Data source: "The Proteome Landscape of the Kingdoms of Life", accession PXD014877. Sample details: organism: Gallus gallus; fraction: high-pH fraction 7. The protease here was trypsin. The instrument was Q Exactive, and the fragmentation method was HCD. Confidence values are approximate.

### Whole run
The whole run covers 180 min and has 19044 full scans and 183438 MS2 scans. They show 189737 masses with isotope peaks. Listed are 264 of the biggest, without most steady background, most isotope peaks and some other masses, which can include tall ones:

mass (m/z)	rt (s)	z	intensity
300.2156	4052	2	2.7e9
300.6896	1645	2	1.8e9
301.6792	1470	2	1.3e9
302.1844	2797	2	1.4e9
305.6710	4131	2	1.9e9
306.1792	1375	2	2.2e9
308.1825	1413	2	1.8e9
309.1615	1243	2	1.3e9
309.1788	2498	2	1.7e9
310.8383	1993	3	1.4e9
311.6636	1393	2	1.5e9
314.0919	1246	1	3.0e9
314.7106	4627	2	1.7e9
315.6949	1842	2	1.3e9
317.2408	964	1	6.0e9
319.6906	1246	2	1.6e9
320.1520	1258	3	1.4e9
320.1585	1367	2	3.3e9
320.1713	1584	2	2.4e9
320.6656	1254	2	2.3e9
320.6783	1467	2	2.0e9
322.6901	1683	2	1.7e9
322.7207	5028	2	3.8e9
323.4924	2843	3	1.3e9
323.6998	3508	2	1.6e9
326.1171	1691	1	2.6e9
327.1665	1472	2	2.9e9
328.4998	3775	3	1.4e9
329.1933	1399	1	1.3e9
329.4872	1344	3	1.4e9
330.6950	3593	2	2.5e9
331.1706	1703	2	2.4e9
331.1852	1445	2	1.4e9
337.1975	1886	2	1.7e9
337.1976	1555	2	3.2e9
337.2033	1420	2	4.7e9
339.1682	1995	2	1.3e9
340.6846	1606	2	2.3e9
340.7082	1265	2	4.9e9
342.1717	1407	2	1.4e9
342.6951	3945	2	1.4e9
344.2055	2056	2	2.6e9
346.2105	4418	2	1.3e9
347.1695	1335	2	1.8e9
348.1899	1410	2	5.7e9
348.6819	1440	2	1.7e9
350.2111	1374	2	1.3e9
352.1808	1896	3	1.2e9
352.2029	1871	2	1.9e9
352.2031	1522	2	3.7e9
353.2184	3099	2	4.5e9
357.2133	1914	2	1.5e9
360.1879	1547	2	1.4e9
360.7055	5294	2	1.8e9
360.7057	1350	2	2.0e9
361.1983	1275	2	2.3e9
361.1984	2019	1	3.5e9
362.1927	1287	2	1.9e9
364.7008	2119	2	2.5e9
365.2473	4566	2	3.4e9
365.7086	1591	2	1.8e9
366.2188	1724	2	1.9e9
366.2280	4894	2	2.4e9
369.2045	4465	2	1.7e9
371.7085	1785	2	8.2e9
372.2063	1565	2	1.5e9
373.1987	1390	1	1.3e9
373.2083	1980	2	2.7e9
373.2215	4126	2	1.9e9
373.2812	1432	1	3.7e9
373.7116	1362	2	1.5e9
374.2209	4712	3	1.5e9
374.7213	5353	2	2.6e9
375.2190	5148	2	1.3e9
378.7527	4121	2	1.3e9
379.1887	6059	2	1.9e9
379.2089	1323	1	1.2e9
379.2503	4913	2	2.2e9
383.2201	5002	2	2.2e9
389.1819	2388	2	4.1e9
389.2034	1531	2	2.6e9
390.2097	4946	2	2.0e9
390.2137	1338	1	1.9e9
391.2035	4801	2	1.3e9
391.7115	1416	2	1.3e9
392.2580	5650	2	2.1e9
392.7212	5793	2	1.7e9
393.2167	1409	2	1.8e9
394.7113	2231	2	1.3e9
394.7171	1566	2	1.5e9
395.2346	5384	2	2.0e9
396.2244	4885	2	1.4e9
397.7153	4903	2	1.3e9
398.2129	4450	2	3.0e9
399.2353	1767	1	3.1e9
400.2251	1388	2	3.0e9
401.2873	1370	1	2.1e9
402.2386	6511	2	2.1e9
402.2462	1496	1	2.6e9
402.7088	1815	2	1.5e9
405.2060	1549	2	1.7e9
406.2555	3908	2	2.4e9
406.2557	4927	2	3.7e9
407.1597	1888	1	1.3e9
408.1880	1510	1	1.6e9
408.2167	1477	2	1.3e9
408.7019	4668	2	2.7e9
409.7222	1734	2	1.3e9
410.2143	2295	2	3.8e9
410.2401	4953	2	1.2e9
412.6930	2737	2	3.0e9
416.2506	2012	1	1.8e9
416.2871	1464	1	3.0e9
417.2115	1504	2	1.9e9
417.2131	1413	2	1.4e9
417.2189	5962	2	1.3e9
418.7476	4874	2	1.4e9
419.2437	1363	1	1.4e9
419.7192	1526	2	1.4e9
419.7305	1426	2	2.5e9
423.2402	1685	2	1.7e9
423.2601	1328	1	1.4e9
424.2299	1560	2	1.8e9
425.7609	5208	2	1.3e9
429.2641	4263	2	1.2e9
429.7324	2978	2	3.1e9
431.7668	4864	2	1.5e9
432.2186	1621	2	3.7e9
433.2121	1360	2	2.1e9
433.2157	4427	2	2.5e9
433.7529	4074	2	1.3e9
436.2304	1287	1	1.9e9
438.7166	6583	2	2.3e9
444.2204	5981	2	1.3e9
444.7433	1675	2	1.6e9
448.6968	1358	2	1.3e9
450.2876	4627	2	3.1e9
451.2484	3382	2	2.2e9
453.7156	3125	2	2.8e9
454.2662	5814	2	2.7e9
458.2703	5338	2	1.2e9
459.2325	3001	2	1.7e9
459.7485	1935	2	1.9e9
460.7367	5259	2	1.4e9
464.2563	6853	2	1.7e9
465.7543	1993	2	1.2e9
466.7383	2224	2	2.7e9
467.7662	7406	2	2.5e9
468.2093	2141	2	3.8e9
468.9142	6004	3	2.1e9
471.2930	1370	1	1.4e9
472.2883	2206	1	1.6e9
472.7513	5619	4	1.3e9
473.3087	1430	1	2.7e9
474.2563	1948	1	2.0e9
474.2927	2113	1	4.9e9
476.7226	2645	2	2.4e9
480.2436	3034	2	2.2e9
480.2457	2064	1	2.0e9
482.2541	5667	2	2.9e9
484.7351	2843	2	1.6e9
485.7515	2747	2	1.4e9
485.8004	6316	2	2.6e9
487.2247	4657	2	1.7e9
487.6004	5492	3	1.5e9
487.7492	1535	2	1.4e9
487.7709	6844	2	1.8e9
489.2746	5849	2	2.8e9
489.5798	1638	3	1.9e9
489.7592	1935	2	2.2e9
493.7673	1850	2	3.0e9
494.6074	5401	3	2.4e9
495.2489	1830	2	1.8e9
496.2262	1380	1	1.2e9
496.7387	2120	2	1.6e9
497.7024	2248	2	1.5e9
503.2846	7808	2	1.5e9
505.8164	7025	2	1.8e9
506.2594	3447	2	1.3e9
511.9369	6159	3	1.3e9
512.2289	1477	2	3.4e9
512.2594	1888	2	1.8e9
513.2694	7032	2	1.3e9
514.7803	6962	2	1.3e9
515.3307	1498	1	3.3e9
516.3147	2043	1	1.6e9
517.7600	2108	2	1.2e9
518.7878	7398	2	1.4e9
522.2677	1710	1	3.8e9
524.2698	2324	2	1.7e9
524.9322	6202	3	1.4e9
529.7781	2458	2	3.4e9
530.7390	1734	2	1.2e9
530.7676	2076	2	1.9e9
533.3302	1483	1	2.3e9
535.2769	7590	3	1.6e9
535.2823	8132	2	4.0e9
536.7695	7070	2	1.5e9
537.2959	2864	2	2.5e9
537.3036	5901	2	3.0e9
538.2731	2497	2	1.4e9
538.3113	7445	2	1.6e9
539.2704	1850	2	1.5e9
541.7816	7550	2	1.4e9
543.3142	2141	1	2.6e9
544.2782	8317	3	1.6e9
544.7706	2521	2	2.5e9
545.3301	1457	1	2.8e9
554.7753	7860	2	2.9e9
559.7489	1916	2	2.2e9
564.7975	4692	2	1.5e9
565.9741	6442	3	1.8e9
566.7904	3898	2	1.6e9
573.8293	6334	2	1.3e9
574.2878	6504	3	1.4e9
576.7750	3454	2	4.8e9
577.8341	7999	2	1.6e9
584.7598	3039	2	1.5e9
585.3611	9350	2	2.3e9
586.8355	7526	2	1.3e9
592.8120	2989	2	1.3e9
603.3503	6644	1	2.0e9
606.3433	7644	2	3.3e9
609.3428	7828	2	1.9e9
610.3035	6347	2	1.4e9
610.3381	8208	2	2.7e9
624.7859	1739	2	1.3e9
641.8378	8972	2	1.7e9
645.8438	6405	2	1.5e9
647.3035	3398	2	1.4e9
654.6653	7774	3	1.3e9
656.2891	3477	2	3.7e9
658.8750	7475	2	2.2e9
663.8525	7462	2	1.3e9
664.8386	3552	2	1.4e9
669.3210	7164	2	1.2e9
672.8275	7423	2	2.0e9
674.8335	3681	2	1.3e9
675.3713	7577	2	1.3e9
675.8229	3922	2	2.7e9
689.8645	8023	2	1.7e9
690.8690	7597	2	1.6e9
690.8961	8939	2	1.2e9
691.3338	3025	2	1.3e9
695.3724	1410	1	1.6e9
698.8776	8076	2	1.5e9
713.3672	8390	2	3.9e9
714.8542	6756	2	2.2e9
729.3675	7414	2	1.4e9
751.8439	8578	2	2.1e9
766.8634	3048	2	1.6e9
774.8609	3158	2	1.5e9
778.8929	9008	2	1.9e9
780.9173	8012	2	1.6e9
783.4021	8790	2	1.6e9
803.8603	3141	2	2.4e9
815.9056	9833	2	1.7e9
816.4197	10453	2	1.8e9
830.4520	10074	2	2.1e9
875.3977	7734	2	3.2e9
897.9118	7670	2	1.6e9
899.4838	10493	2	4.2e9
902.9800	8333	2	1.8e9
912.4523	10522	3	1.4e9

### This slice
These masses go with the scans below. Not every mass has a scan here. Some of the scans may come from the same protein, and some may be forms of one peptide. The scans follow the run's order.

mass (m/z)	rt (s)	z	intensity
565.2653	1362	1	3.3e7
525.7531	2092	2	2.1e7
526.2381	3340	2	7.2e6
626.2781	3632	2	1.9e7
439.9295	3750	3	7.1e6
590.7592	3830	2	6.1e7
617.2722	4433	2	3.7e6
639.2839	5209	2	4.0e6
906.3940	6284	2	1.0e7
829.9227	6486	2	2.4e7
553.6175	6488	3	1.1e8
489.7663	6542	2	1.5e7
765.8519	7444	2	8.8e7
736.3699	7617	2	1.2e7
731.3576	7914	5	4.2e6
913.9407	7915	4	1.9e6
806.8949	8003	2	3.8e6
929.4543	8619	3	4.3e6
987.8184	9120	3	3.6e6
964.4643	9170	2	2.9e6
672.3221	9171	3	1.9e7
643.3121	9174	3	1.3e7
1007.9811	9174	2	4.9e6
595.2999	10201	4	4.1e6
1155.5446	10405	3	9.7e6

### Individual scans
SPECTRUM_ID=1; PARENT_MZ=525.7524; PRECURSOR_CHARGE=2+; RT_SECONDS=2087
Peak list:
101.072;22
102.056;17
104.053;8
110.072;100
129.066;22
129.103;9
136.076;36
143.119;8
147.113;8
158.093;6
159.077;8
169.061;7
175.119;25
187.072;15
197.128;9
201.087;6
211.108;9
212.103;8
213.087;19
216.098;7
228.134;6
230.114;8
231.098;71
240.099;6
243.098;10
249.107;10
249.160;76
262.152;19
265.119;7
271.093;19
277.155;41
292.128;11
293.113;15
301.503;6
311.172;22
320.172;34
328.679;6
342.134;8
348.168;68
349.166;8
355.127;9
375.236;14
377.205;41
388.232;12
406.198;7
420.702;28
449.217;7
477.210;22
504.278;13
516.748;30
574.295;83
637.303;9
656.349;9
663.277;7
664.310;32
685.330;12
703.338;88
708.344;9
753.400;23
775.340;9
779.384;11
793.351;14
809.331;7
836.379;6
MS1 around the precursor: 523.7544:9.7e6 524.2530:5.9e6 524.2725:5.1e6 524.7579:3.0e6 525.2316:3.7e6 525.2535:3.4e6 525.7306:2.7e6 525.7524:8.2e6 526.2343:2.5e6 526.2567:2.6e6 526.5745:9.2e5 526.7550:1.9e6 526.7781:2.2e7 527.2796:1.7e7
Interpretation: IN[Ammonia-loss]HEGEVNR, 65%
Ions assigned: 102.056 is immonium E, 110.072 is immonium H, 158.093 is y1-NH3, 159.077 is int(EG-CO), 169.061 is int(EG-H2O), 175.119 is y1, 187.072 is int(EG), 211.108 is b2, 320.172 is a3, 348.168 is b3, 388.232 is y3, 420.702 is y7++, 449.217 is a4, 477.210 is b4, 516.748 is prec-H2O++, 574.295 is y5, 663.277 is b6, 685.330 is y6-H2O, 703.338 is y6

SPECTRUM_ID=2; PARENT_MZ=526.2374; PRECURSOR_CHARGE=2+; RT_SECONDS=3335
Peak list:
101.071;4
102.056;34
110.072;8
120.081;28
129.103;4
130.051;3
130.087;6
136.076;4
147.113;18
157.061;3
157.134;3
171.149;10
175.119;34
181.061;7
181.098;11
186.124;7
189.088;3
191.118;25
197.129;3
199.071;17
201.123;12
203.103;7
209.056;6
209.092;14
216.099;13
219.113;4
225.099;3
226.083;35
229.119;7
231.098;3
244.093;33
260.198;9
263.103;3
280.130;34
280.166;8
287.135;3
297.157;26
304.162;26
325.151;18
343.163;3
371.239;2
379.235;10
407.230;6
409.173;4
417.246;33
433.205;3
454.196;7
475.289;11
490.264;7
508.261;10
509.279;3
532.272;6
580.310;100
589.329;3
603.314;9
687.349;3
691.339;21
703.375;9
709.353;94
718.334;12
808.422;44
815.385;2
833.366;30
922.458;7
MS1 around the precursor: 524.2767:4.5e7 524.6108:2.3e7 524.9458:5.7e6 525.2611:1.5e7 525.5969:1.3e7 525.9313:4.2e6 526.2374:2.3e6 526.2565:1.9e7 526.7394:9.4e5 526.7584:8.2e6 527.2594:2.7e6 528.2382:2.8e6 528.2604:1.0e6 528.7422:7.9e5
Interpretation: AFDDAVEER, 98%
Ions assigned: 102.056 is immonium E, 120.081 is immonium F, 175.119 is y1, 191.118 is a2, 219.113 is b2, 287.135 is y2-NH3, 304.162 is y2, 433.205 is y3, 532.272 is y4, 603.314 is y5, 718.334 is y6, 833.366 is y7

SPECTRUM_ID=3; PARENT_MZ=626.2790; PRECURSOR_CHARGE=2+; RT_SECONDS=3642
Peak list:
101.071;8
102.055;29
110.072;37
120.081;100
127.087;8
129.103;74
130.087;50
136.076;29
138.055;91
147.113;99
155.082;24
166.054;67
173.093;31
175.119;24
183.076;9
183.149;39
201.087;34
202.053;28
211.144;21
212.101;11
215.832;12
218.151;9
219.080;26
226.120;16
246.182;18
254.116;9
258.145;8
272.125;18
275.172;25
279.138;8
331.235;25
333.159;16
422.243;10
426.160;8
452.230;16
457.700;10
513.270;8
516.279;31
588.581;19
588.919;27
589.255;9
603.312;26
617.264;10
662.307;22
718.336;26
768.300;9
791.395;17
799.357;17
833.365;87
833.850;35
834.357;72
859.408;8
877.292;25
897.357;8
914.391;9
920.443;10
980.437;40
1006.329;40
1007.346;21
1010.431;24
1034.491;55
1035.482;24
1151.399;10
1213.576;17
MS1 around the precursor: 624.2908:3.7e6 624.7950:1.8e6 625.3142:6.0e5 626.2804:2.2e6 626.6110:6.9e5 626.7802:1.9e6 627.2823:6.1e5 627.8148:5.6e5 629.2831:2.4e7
Compared with scan 2, the neutral mass is about 200.08 Da heavier. Recurring here: scan 2's y1, y5, y6 and y7.
Interpretation: EAAFDDAVEER, 99%
Ions assigned: 102.055 is a1, 120.081 is immonium F, 173.093 is a2, 175.119 is y1, 183.076 is b2-H2O, 201.087 is b2, 254.116 is b3-H2O, 272.125 is b3, 603.312 is y5, 718.336 is y6, 833.365 is y7, 980.437 is y8

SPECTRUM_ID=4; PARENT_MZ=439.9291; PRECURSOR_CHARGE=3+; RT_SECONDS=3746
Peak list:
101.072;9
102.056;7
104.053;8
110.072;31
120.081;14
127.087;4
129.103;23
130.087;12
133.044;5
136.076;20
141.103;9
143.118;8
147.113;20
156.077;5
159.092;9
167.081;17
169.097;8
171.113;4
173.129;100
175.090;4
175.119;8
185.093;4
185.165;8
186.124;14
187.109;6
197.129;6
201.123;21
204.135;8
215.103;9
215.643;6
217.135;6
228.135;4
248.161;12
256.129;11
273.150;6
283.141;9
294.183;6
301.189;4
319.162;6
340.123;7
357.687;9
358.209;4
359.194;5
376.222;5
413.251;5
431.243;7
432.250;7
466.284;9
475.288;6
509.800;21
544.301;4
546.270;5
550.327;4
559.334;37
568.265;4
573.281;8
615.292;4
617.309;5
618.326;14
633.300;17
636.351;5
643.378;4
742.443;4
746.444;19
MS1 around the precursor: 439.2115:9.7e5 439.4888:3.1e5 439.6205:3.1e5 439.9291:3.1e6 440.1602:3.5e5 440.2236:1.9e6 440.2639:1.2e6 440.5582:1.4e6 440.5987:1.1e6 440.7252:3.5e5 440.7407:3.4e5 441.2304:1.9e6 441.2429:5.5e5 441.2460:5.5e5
Interpretation: SLVSK[Carbamidomethyl]GTLVQTK, 75%
Ions assigned: 101.072 is immonium Q, 129.103 is y1-H2O, 130.087 is y1-NH3, 147.113 is y1, 169.097 is int(VS-H2O), 173.129 is a2, 187.109 is int(VS), 201.123 is b2, 228.135 is int(VQ), 248.161 is y2, 358.209 is y3-H2O, 359.194 is y3-NH3, 376.222 is y3, 466.284 is y8++, 475.288 is y4, 509.800 is y9++, 550.327 is y10-H2O++, 559.334 is y10++, 746.444 is y7

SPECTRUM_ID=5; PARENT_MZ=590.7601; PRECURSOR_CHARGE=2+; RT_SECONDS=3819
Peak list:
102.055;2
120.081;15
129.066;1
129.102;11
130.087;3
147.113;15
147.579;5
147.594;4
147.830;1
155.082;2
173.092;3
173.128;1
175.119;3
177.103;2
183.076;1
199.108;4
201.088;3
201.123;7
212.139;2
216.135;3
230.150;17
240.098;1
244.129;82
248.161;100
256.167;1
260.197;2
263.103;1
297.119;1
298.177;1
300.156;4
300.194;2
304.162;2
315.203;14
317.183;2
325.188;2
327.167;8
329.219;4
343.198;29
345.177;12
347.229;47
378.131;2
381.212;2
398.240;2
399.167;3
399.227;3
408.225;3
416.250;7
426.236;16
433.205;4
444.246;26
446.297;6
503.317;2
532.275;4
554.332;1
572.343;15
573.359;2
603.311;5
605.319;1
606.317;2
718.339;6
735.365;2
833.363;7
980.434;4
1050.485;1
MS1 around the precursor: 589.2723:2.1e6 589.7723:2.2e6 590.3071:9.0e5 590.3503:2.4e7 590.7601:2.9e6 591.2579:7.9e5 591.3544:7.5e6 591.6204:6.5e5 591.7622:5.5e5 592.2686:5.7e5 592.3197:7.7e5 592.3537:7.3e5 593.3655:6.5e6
Against scan 2, this peptide measures about 129.05 Da heavier. The peaks in common include scan 2's y1, y2, y3, y4, y5, y6 and y7.
Interpretation: EAFDDAVEER, 90%
Ions assigned: 102.055 is a1, 120.081 is immonium F, 173.092 is a2, 175.119 is y1, 183.076 is b2-H2O, 201.088 is b2, 304.162 is y2, 433.205 is y3, 532.275 is y4, 603.311 is y5, 718.339 is y6, 833.363 is y7, 980.434 is y8

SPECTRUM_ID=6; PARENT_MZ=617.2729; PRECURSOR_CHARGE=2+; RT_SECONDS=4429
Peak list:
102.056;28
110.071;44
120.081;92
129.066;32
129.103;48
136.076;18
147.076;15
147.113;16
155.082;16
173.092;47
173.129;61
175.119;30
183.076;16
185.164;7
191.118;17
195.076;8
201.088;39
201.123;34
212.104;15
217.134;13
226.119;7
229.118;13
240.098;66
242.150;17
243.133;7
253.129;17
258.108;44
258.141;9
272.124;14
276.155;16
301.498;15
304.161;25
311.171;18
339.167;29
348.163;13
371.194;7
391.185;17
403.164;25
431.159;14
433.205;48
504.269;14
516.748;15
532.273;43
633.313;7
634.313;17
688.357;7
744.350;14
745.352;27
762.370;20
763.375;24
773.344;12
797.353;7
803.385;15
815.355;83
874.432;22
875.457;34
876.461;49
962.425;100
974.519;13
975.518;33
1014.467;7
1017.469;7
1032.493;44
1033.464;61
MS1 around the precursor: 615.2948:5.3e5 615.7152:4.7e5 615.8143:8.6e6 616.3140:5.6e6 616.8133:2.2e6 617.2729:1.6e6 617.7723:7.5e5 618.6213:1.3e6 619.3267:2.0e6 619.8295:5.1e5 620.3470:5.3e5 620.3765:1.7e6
Interpretation: EAAFD[Dehydrated]DAVEER, 45%; EAAFDD[Dehydrated]AVEER, 45%
Localization is not certain.
Ions assigned, assuming the first: 102.056 is a1, 120.081 is immonium F, 173.092 is a2, 175.119 is y1, 183.076 is b2-H2O, 201.088 is b2, 272.124 is b3, 304.161 is y2, 431.159 is int(AFD[Dehydrated]D), 433.205 is y3, 532.273 is y4, 797.353 is y7-H2O, 815.355 is y7, 962.425 is y8, 1033.464 is y9

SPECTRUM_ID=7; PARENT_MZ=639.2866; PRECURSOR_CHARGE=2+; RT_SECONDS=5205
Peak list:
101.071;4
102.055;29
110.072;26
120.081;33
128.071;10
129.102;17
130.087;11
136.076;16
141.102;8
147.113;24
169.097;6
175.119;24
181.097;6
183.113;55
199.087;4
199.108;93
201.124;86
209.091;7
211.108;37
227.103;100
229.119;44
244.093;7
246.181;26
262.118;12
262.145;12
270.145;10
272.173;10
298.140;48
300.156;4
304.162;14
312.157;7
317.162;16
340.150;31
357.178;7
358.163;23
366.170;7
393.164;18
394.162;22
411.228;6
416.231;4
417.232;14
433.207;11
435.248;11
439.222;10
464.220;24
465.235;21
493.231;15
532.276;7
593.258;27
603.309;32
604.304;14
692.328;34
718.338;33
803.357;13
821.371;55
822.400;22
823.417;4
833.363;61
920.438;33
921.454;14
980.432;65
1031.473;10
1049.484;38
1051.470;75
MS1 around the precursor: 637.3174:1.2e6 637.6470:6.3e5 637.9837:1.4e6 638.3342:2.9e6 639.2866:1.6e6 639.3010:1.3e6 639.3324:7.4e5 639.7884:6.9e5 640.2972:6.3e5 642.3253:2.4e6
Against scan 3, the neutral mass is about 26.02 Da heavier. Shared peaks include scan 3's y1, y5, y6, y7 and y8. Moved by the same mass: scan 3's b2 to 227.103, b3 to 298.140.
Interpretation: [Delta:H(2)C(2)]-EAAFDDAVEER, 85%
Ions assigned: 102.055 is immonium E, 120.081 is immonium F, 128.071 is a1, 175.119 is y1, 199.108 is a2, 209.091 is b2-H2O, 227.103 is b2, 270.145 is a3, 298.140 is b3, 300.156 is int(AVE), 304.162 is y2, 340.150 is int(VEE-H2O), 358.163 is int(VEE), 433.207 is y3, 532.276 is y4, 603.309 is y5, 718.338 is y6, 833.363 is y7, 980.432 is y8, 1051.470 is y9

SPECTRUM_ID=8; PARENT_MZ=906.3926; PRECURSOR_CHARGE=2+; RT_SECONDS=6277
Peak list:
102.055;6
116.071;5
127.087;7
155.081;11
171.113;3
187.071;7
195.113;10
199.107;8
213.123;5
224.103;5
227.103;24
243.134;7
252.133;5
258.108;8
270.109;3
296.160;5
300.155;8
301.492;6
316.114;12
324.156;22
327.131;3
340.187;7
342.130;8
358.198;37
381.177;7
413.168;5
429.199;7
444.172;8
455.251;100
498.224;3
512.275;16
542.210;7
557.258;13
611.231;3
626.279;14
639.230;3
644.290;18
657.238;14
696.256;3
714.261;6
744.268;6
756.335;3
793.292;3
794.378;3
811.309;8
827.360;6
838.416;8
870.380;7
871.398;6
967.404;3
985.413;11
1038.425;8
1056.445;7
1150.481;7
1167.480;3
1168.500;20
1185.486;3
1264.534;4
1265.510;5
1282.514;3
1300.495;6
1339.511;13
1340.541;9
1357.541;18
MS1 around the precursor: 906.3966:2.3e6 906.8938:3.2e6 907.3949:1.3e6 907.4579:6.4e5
Interpretation: IGEEQSPEDAEDGPPEL, 99%
Ions assigned: 102.055 is immonium E, 127.087 is int(GP-CO), 155.081 is int(GP), 171.113 is b2, 187.071 is int(GE), 195.113 is int(PP), 199.107 is int(PE-CO), 227.103 is int(PE), 243.134 is y2-H2O, 252.133 is int(GPP), 258.108 is int(EQ), 270.109 is int(DGP), 300.155 is b3, 316.114 is int(GEE), 324.156 is int(PPE), 340.187 is y3-H2O, 342.130 is int(PED), 358.198 is y3, 381.177 is int(GPPE), 413.168 is int(PEDA), 429.199 is b4, 444.172 is int(GEEQ), 455.251 is y4, 512.275 is y5, 542.210 is int(PEDAE), 557.258 is b5, 626.279 is b6-H2O, 644.290 is b6, 657.238 is int(PEDAED), 756.335 is y7, 870.380 is b8, 967.404 is b9-H2O, 985.413 is b9, 1038.425 is b10-H2O, 1056.445 is b10, 1150.481 is y11-H2O, 1167.480 is b11-H2O, 1168.500 is y11, 1185.486 is b11, 1282.514 is b12-H2O, 1357.541 is b13

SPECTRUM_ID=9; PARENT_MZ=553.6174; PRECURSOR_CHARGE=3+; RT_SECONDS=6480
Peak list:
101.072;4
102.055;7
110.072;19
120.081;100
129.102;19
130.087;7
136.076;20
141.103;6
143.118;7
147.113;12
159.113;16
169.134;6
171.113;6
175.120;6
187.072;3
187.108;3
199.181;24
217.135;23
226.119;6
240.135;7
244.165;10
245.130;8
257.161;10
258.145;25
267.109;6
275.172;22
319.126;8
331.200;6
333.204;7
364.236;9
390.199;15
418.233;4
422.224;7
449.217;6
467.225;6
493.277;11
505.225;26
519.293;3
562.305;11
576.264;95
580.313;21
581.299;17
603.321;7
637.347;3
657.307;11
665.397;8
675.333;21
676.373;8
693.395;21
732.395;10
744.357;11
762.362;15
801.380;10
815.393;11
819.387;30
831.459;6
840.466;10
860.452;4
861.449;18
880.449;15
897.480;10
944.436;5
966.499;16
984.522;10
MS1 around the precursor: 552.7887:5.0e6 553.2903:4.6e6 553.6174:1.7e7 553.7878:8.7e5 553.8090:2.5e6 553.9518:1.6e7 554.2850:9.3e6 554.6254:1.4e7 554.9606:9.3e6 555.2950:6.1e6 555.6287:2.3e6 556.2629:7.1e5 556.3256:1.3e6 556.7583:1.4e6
Interpretation: LLHESLFGSVADDQK, 99%
Ions assigned: 101.072 is immonium Q, 102.055 is immonium E, 110.072 is immonium H, 120.081 is immonium F, 129.102 is y1-H2O, 130.087 is y1-NH3, 143.118 is int(VA-CO), 147.113 is y1, 159.113 is int(SV-CO), 171.113 is int(VA), 187.072 is int(AD), 187.108 is int(SV), 199.181 is a2, 257.161 is y2-H2O, 258.145 is y2-NH3, 267.109 is int(HE), 275.172 is y2, 364.236 is b3, 390.199 is y3, 467.225 is int(LHES), 493.277 is b4, 505.225 is y4, 562.305 is b5-H2O, 576.264 is y5, 580.313 is b5, 665.397 is a6, 675.333 is y6, 693.395 is b6, 744.357 is y7-H2O, 762.362 is y7, 801.380 is y8-H2O, 819.387 is y8, 840.466 is b7, 897.480 is b8, 966.499 is b9-H2O, 984.522 is b9

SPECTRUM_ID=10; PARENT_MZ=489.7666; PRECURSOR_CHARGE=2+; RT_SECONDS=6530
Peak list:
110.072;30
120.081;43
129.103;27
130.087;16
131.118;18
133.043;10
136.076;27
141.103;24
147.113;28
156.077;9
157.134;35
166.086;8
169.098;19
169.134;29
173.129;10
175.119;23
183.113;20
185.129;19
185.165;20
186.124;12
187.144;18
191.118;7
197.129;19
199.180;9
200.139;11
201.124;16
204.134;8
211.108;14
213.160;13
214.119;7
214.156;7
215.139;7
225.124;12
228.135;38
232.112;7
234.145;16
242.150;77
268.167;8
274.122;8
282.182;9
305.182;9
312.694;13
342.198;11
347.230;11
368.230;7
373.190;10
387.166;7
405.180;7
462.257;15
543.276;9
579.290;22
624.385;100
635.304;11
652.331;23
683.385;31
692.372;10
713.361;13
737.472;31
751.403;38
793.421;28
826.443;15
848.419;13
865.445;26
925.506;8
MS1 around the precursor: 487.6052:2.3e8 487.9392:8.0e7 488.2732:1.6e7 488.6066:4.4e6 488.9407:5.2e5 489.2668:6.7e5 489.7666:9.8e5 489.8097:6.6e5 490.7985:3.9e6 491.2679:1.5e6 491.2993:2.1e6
Interpretation: LNVW[Trp->Kynurenin]DLSK, 90%
Ions assigned: 129.103 is y1-H2O, 130.087 is y1-NH3, 147.113 is y1, 200.139 is a2, 211.108 is b2-NH3, 228.135 is b2, 234.145 is y2, 347.230 is y3, 405.180 is int(VW[Trp->Kynurenin]D), 462.257 is y4, 635.304 is y5-NH3, 652.331 is y5, 751.403 is y6, 848.419 is y7-NH3, 865.445 is y7

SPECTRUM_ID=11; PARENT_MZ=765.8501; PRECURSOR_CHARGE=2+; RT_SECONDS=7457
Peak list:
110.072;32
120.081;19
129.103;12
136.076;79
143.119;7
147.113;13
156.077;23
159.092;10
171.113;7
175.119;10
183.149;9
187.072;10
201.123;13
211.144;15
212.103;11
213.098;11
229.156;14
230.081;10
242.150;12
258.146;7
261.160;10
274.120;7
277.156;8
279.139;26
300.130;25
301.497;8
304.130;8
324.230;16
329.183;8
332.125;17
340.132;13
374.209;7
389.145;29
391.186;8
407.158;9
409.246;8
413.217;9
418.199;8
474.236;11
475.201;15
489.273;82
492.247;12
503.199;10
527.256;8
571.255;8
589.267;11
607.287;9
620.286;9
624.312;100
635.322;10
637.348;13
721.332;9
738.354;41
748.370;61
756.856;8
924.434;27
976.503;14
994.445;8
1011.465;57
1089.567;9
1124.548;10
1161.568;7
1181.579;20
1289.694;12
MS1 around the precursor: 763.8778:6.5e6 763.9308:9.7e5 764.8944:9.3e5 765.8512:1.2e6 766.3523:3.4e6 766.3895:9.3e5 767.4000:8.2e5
Interpretation: EGYGLSWNPNLSGH, 99%
Ions assigned: 110.072 is immonium H, 136.076 is immonium Y, 143.119 is int(GL-CO), 156.077 is y1, 159.092 is immonium W, 171.113 is int(GL), 187.072 is b2, 201.123 is int(LS), 212.103 is int(NP), 213.098 is y2, 258.146 is int(GLS), 274.120 is int(SW), 300.130 is y3, 332.125 is b3-H2O, 389.145 is b4-H2O, 407.158 is b4, 413.217 is y4, 527.256 is y5, 589.267 is b6-H2O, 607.287 is y6-NH3, 624.312 is y6, 721.332 is y7-NH3, 738.354 is y7, 756.856 is prec-H2O++, 924.434 is y8, 994.445 is y9-NH3, 1011.465 is y9, 1124.548 is y10, 1181.579 is y11

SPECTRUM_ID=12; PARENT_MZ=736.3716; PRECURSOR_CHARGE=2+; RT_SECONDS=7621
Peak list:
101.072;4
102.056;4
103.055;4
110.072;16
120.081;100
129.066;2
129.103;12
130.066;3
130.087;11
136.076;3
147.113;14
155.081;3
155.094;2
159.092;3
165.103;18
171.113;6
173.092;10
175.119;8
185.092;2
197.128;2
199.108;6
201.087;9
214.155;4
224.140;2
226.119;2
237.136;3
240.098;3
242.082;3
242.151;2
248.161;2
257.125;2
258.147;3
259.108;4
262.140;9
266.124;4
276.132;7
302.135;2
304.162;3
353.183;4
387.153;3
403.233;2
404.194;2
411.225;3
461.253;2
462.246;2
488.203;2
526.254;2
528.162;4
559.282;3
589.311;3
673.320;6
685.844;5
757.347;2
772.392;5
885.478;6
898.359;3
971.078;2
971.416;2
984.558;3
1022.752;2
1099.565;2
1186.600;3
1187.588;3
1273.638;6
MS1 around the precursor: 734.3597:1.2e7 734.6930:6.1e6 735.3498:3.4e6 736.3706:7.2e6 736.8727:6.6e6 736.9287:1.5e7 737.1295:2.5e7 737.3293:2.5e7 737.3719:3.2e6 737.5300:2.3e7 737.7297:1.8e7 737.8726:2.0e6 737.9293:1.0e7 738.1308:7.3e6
Interpretation: TPSSDVLVFDYTK, 99%
Ions assigned: 120.081 is immonium F, 129.103 is y1-H2O, 130.087 is y1-NH3, 136.076 is immonium Y, 147.113 is y1, 171.113 is a2, 185.092 is int(PS), 199.108 is b2, 248.161 is y2, 258.147 is a3, 302.135 is int(SDV), 387.153 is int(PSSD), 411.225 is y3, 488.203 is b5, 526.254 is y4, 673.320 is y5, 685.844 is y12++, 772.392 is y6, 885.478 is y7, 1099.565 is y9, 1186.600 is y10, 1273.638 is y11

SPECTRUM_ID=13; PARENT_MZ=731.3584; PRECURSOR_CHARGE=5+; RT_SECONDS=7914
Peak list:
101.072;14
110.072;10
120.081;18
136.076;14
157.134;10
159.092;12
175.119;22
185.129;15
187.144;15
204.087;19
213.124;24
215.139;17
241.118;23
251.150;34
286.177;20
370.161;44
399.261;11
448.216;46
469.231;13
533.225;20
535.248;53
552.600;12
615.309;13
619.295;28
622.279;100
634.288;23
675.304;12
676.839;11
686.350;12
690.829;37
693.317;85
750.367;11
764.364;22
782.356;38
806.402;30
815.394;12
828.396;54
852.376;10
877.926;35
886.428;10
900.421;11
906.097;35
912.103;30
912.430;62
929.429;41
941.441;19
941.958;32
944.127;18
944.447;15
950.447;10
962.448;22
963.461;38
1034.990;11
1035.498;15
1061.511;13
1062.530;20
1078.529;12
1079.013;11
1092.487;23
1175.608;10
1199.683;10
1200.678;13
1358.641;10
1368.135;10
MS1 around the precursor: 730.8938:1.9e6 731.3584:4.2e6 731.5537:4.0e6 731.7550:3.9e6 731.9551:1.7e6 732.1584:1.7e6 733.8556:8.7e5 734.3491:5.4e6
Interpretation: LHSFESHK[Carbamidomethyl]DEIFQVQWSPHNETILASSGTDR, 20%; LHSFESH[Carbamidomethyl]KDEIFQVQWSPHNETILASSGTDR, 10%
Localization is not certain.
Ions assigned, assuming the first: 101.072 is immonium Q, 110.072 is immonium H, 120.081 is immonium F, 157.134 is int(LA-CO), 159.092 is immonium W, 175.119 is y1, 185.129 is int(LA), 187.144 is int(TI-CO), 215.139 is int(TI), 251.150 is b2, 399.261 is int(TILA), 448.216 is y4, 535.248 is y5, 552.600 is b13+++, 622.279 is y6, 634.288 is b10++, 675.304 is y7-H2O, 690.829 is b11++, 693.317 is y7, 764.364 is b12++, 806.402 is y8, 828.396 is b13++, 877.926 is b14++, 941.441 is y17-NH3++, 941.958 is b15++, 1034.990 is b16++, 1035.498 is b16++ M+1, 1358.641 is b22-H2O++

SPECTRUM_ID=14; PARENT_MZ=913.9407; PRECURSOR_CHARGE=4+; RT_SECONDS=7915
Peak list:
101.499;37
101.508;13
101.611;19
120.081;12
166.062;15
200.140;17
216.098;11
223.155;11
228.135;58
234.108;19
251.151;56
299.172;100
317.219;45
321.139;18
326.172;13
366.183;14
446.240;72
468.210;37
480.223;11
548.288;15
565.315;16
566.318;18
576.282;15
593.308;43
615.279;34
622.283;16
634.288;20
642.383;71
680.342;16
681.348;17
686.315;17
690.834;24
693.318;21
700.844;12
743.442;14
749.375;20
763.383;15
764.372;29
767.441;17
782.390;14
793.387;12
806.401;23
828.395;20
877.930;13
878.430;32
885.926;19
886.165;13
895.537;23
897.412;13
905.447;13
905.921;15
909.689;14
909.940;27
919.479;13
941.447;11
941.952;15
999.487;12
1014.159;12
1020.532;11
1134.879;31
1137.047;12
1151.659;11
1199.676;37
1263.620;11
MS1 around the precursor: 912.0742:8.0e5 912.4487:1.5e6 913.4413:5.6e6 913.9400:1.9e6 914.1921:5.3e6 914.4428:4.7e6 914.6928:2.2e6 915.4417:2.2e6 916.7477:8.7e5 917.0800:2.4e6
Interpretation: LHSFESHK[Carbamidomethyl]DEIFQVQWSPHNETILASSGTDR, 40%; LHSFESH[Carbamidomethyl]KDEIFQVQWSPHNETILASSGTDR, 20%
Localization is not certain.
Ions assigned, assuming the first: 120.081 is immonium F, 216.098 is y4-NH3++, 223.155 is a2, 251.151 is b2, 622.283 is y6, 634.288 is b10++, 690.834 is b11++, 693.318 is y7, 700.844 is y13++, 749.375 is y14++, 764.372 is b12++, 806.401 is y8, 828.395 is b13++, 877.930 is b14++, 885.926 is y16++, 909.689 is prec-NH3++++, 909.940 is prec-NH3++++ M+1, 919.479 is y9, 941.447 is y17-NH3++, 941.952 is b15++, 999.487 is y18++, 1020.532 is y10, 1134.879 is y29+++, 1137.047 is y20++, 1263.620 is y12

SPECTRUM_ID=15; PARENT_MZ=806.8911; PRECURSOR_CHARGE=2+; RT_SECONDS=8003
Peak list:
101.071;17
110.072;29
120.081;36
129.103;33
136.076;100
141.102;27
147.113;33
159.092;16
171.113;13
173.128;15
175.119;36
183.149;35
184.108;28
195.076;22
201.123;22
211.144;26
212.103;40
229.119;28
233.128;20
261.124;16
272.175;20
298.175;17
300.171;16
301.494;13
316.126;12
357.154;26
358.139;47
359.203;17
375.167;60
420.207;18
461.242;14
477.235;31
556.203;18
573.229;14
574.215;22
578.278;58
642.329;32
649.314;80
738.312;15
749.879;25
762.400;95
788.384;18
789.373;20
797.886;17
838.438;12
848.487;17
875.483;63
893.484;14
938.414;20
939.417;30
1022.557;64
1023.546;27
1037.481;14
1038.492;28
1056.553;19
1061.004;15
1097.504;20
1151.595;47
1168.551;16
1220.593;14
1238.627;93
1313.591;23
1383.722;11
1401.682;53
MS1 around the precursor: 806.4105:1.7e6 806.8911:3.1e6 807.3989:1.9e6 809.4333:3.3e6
Interpretation: NPYSEFILATGSADK, 90%
Ions assigned: 120.081 is immonium F, 129.103 is y1-H2O, 136.076 is immonium Y, 147.113 is y1, 184.108 is a2, 195.076 is b2-NH3, 212.103 is b2, 233.128 is int(PY-CO), 261.124 is int(PY), 357.154 is b3-H2O, 358.139 is b3-NH3, 375.167 is b3, 420.207 is y4, 477.235 is y5, 573.229 is b5-H2O, 574.215 is b5-NH3, 578.278 is y6, 649.314 is y7, 738.312 is b6, 749.879 is y14++, 762.400 is y8, 797.886 is prec-H2O++, 875.483 is y9, 1022.557 is y10, 1151.595 is y11, 1238.627 is y12, 1401.682 is y13

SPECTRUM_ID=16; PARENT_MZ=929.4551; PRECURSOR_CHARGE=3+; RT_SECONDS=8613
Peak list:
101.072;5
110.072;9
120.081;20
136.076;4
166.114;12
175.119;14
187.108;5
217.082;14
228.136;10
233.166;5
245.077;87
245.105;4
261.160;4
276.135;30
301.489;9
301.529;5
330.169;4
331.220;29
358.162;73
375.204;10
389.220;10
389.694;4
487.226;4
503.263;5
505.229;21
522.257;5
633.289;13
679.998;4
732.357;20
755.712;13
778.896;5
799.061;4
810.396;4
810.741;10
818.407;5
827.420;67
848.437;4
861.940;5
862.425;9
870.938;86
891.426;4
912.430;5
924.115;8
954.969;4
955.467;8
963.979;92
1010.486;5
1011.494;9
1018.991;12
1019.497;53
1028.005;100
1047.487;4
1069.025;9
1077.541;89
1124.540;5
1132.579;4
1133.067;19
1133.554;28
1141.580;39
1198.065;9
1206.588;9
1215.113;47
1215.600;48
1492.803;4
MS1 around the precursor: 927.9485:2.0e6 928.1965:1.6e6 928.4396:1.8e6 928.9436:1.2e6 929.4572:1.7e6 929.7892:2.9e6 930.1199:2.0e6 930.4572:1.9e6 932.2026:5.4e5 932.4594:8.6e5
Interpretation: DEIFQVQWSPHNETILASSGTDRR, 99%
Ions assigned: 101.072 is immonium Q, 110.072 is immonium H, 120.081 is immonium F, 166.114 is y2++, 175.119 is y1, 217.082 is a2, 228.136 is int(QV), 233.166 is int(IF-CO), 245.077 is b2, 261.160 is int(IF), 276.135 is int(FQ), 330.169 is a3, 331.220 is y2, 358.162 is b3, 375.204 is int(FQV), 389.220 is int(IFQ), 389.694 is y7++, 503.263 is int(FQVQ), 505.229 is b4, 633.289 is b5, 732.357 is b6, 778.896 is y14++, 827.420 is y15++, 862.425 is y16-NH3++, 870.938 is y16++, 954.969 is y17-H2O++, 955.467 is y17-NH3++, 963.979 is y17++, 1018.991 is y18-H2O++, 1019.497 is y18-NH3++, 1028.005 is y18++, 1069.025 is y19-NH3++, 1077.541 is y19++, 1133.067 is y20-NH3++, 1141.580 is y20++, 1206.588 is y21-NH3++, 1215.113 is y21++

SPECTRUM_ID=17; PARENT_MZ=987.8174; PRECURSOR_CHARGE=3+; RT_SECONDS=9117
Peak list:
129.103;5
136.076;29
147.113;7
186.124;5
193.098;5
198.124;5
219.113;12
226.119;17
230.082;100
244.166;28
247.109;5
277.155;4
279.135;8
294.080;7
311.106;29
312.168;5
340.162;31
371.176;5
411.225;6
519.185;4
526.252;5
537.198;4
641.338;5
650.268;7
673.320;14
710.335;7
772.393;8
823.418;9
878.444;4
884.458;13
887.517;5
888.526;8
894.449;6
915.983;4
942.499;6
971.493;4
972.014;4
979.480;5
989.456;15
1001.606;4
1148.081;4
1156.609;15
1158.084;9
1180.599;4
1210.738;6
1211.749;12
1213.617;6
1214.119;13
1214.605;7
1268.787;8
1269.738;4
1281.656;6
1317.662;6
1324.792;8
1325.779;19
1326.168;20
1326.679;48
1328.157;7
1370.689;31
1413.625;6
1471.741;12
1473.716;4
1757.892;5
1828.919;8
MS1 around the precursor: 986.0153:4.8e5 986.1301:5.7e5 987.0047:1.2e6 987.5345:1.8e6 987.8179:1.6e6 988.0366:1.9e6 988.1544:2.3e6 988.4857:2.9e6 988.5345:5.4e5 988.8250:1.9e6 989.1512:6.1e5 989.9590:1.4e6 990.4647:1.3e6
Compared with scan 12, the neutral mass is about 1489.70 Da heavier. The peaks in common include that scan's y1, y3, y4, y5 and y6.
Interpretation: YM[Oxidation]PQNPC[Carbamidomethyl]IIATK[Carbamidomethyl]TPSSDVLVFDYTK, 70%
Ions assigned: 129.103 is y1-H2O, 136.076 is immonium Y, 147.113 is y1, 247.109 is b2-CH4SO, 311.106 is b2, 340.162 is int(PQN), 371.176 is int(PC[Carbamidomethyl]I), 411.225 is y3, 519.185 is b4-NH3, 526.252 is y4, 650.268 is b5, 673.320 is y5, 772.393 is y6, 884.458 is y23+++, 989.456 is b17++, 1148.081 is y20-NH3++, 1156.609 is y20++, 1213.617 is y21++, 1214.119 is y21++ M+1, 1317.662 is y23-NH3++, 1326.168 is y23++, 1326.679 is y23++ M+1, 1370.689 is y12, 1471.741 is y13, 1473.716 is b12-NH3, 1757.892 is y15, 1828.919 is y16

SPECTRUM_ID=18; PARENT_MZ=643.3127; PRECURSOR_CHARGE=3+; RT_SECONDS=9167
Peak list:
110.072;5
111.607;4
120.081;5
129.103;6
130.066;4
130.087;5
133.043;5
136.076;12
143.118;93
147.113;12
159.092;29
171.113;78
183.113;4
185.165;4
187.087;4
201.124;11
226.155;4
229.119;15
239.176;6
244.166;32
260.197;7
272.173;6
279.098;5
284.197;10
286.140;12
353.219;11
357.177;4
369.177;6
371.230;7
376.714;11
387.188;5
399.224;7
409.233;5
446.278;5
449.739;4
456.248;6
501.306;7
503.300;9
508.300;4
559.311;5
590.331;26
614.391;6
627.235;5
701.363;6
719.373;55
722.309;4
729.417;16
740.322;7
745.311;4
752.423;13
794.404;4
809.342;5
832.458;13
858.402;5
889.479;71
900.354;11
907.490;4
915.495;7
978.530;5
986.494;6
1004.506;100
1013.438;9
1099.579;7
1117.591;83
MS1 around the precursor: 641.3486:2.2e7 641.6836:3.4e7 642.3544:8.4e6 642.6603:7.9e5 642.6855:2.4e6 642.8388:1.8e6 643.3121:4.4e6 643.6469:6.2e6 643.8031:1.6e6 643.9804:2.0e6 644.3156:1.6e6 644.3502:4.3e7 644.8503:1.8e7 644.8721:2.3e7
Interpretation: ASDDHTIC[Carbamidomethyl]LWDISAVPK, 99%
Ions assigned: 110.072 is immonium H, 129.103 is y1-H2O, 130.087 is y1-NH3, 133.043 is immonium C(cam), 147.113 is y1, 159.092 is immonium W, 226.155 is y2-H2O, 244.166 is y2, 449.739 is y8-NH3++, 501.306 is y5, 614.391 is y6, 627.235 is b6, 722.309 is b7-H2O, 729.417 is y7, 740.322 is b7, 900.354 is b8, 915.495 is y8, 1013.438 is b9

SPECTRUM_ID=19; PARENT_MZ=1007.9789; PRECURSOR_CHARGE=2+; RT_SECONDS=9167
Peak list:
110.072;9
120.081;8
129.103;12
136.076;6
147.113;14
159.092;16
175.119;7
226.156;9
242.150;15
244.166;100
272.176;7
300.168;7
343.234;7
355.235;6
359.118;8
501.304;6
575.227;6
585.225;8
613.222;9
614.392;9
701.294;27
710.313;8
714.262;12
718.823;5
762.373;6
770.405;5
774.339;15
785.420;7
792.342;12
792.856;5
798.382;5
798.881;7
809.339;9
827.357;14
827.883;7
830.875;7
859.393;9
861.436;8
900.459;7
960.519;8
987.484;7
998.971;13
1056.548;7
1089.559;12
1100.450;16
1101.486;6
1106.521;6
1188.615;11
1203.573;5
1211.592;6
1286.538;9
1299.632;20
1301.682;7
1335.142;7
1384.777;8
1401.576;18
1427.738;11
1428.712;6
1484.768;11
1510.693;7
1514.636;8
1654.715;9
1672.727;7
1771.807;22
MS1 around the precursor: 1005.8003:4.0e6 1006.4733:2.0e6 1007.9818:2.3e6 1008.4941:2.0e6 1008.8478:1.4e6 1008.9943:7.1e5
Compared with scan 18, the neutral mass is about 87.03 Da heavier. The two peak together, so the shorter may have broken off the longer in the ion source. The peaks in common include scan 18's y1, y2, y5 and y6. Moved by the same mass: that scan's b6 to 714.262 (b7 here), b7 to 827.357 (b8 here), b9 to 1100.450 (b10 here).
Interpretation: SASDDHTIC[Carbamidomethyl]LWDISAVPK, 99%
Ions assigned: 110.072 is immonium H, 129.103 is y1-H2O, 147.113 is y1, 159.092 is immonium W, 226.156 is y2-H2O, 244.166 is y2, 343.234 is y3, 501.304 is y5, 575.227 is int(C[Carbamidomethyl]LWD), 585.225 is a6, 613.222 is b6, 614.392 is y6, 701.294 is b12++, 714.262 is b7, 770.405 is y13++, 792.342 is b14-H2O++, 809.339 is b8-H2O, 827.357 is b8, 998.971 is prec-H2O++, 1100.450 is b10, 1188.615 is y10, 1286.538 is b11, 1301.682 is y11, 1401.576 is b12, 1514.636 is b13, 1654.715 is b15-H2O, 1672.727 is b15, 1771.807 is b16

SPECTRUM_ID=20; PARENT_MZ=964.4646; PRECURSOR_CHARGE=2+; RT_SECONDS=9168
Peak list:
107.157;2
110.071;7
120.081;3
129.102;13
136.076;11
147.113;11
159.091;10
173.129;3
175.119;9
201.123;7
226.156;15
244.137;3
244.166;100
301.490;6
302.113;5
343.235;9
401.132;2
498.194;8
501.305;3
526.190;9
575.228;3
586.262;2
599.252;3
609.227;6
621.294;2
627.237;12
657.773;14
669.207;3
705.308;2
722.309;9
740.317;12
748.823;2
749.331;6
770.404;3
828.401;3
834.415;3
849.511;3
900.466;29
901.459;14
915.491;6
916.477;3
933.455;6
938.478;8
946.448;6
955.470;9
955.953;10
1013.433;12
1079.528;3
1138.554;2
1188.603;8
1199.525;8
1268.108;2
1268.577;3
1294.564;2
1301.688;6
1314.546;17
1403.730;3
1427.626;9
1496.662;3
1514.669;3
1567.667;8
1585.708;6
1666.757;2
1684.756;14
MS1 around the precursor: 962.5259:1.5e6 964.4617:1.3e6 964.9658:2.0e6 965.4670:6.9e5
Same neutral mass as scan 18, at another charge and at about the same time. Shared peaks include scan 18's b6, b7, b9, y1, y2, y5 and y8.
Interpretation: ASDDHTIC[Carbamidomethyl]LWDISAVPK, 99%
Ions assigned: 110.071 is immonium H, 129.102 is y1-H2O, 147.113 is y1, 159.091 is immonium W, 173.129 is int(IS-CO), 201.123 is int(IS), 226.156 is y2-H2O, 244.166 is y2, 302.113 is int(WD), 343.235 is y3, 498.194 is a5, 501.305 is y5, 526.190 is b5, 575.228 is int(C[Carbamidomethyl]LWD), 609.227 is b6-H2O, 627.237 is b6, 657.773 is b11++, 705.308 is b12-H2O++, 722.309 is b7-H2O, 740.317 is b7, 748.823 is b13-H2O++, 770.404 is y13++, 915.491 is y8, 955.470 is prec-H2O++, 955.953 is prec-NH3++, 1013.433 is b9, 1188.603 is y10, 1199.525 is b10, 1301.688 is y11, 1314.546 is b11, 1427.626 is b12, 1496.662 is b13-H2O, 1514.669 is b13, 1567.667 is b14-H2O, 1585.708 is b14, 1666.757 is b15-H2O, 1684.756 is b15

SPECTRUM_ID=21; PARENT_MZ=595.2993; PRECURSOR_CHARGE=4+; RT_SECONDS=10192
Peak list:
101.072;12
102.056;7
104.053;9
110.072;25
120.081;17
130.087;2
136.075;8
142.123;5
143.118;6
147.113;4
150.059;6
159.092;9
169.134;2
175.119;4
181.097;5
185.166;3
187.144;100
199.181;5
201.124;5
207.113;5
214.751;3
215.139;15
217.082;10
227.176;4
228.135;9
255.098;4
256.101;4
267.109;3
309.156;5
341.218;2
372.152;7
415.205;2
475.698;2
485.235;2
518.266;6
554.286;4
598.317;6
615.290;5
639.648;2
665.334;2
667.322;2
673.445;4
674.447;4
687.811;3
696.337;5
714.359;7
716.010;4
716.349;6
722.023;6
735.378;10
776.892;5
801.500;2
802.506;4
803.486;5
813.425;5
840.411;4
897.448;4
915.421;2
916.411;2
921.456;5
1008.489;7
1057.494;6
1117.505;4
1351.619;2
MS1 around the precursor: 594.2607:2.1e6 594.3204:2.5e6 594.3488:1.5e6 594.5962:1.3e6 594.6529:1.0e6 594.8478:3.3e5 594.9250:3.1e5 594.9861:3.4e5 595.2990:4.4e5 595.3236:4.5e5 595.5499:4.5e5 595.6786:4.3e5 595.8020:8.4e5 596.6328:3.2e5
Interpretation: TIFTGHTAVVEDVSWHLLHES, 90%
Ions assigned: 102.056 is immonium E, 110.072 is immonium H, 120.081 is immonium F, 159.092 is immonium W, 187.144 is a2, 199.181 is int(LL-CO), 215.139 is b2, 217.082 is y2-H2O, 227.176 is int(LL), 267.109 is int(HE), 372.152 is y3, 485.235 is y4, 554.286 is y9++, 598.317 is y5, 667.322 is y11-H2O++, 722.023 is y19+++, 735.378 is y6, 921.456 is y7, 1008.489 is y8, 1351.619 is y11

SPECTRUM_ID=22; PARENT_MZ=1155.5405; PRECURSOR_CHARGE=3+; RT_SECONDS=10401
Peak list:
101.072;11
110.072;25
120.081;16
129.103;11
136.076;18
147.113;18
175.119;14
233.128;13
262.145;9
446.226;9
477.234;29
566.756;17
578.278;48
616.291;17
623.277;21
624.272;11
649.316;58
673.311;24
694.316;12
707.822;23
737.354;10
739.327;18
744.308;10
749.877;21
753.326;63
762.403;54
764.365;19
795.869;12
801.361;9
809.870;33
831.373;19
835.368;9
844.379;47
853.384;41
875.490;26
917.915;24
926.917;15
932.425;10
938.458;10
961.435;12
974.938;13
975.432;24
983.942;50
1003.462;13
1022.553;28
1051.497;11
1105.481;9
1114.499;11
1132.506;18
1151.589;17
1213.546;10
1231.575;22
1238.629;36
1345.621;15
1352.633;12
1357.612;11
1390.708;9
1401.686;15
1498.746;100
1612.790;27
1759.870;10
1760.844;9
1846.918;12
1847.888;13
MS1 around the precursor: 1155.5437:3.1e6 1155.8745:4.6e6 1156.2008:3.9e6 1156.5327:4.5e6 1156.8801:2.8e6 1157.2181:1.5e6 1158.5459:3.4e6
Relative to scan 15, this peptide measures about 1851.83 Da heavier. Shared peaks include that scan's y7, y8, y9, y10, y11, y12, y13 and y14++.
Interpretation: PSHSVDAHTAEVNC[Carbamidomethyl]LSFNPYSEFILATGSADK, 99%
Ions assigned: 110.072 is immonium H, 120.081 is immonium F, 129.103 is y1-H2O, 136.076 is immonium Y, 147.113 is y1, 477.234 is y5, 566.756 is b11++, 578.278 is y6, 616.291 is b12++, 623.277 is b6, 624.272 is int(PYSEF), 649.316 is y7, 673.311 is b13++, 694.316 is b7, 737.354 is int(PYSEFI), 749.877 is y14++, 753.326 is b14++, 762.403 is y8, 801.361 is b15-NH3++, 809.870 is b15++, 831.373 is b8, 844.379 is b16-H2O++, 853.384 is b16++, 875.490 is y9, 917.915 is b17-H2O++, 926.917 is b17++, 932.425 is b9, 974.938 is b18-H2O++, 975.432 is b18-NH3++, 983.942 is b18++, 1003.462 is b10, 1022.553 is y10, 1051.497 is y19-H2O++, 1105.481 is b20-NH3++, 1114.499 is b11-H2O, 1132.506 is b11, 1151.589 is y11, 1231.575 is b12, 1238.629 is y12, 1345.621 is b13, 1401.686 is y13, 1498.746 is y14, 1612.790 is y15, 1759.870 is y16

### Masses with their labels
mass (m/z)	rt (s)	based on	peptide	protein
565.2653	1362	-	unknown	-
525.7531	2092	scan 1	IN[Ammonia-loss]HEGEVNR (uncertain)	RBBP4 (or a close relative), if the peptide is right
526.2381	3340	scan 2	AFDDAVEER	RBBP4
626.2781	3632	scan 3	EAAFDDAVEER	RBBP4
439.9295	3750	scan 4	SLVSK[Carbamidomethyl]GTLVQTK (uncertain)	Histone H2B (A0A8W4FCQ5) (or a close relative), if the peptide is right
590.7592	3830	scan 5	EAFDDAVEER	a variant or close relative of RBBP4
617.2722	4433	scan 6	EAAFD[Dehydrated]DAVEER (site uncertain)	RBBP4
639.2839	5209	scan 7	[Delta:H(2)C(2)]-EAAFDDAVEER	RBBP4
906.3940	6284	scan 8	IGEEQSPEDAEDGPPEL	RBBP4
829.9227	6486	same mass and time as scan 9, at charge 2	LLHESLFGSVADDQK	RBBP4 (or a close relative)
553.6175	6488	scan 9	LLHESLFGSVADDQK	RBBP4 (or a close relative)
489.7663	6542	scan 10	LNVW[Trp->Kynurenin]DLSK	RBBP4 (or a close relative)
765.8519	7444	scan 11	EGYGLSWNPNLSGH	RBBP4
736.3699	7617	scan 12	TPSSDVLVFDYTK	RBBP4 (or a close relative)
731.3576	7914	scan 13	LHSFESHK[Carbamidomethyl]DEIFQVQWSPHNETILASSGTDR (only a guess)	RBBP4 (or a close relative), if the peptide is right
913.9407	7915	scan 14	LHSFESHK[Carbamidomethyl]DEIFQVQWSPHNETILASSGTDR (only a guess)	RBBP4 (or a close relative), if the peptide is right
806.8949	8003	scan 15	NPYSEFILATGSADK	RBBP4 (or a close relative)
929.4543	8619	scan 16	DEIFQVQWSPHNETILASSGTDRR	RBBP4 (or a close relative)
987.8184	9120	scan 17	YM[Oxidation]PQNPC[Carbamidomethyl]IIATK[Carbamidomethyl]TPSSDVLVFDYTK (uncertain)	RBBP4, if the peptide is right
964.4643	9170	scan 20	ASDDHTIC[Carbamidomethyl]LWDISAVPK	RBBP4
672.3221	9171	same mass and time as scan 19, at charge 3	SASDDHTIC[Carbamidomethyl]LWDISAVPK	RBBP4
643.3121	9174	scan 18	ASDDHTIC[Carbamidomethyl]LWDISAVPK	RBBP4
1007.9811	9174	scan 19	SASDDHTIC[Carbamidomethyl]LWDISAVPK	RBBP4
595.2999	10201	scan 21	TIFTGHTAVVEDVSWHLLHES	RBBP4 (or a close relative)
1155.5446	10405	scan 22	PSHSVDAHTAEVNC[Carbamidomethyl]LSFNPYSEFILATGSADK	RBBP4 (or a close relative)

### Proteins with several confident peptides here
- Scans 2, 3, 5, 6, 7, 8, 9, 10, 11, 12, 15, 16, 18, 19, 20, 21 and 22: 14 peptides of Histone-binding protein RBBP4 (RBBP4, Q9W7I5) or of its close relatives. Scans 1, 13, 14 and 17 may belong here too.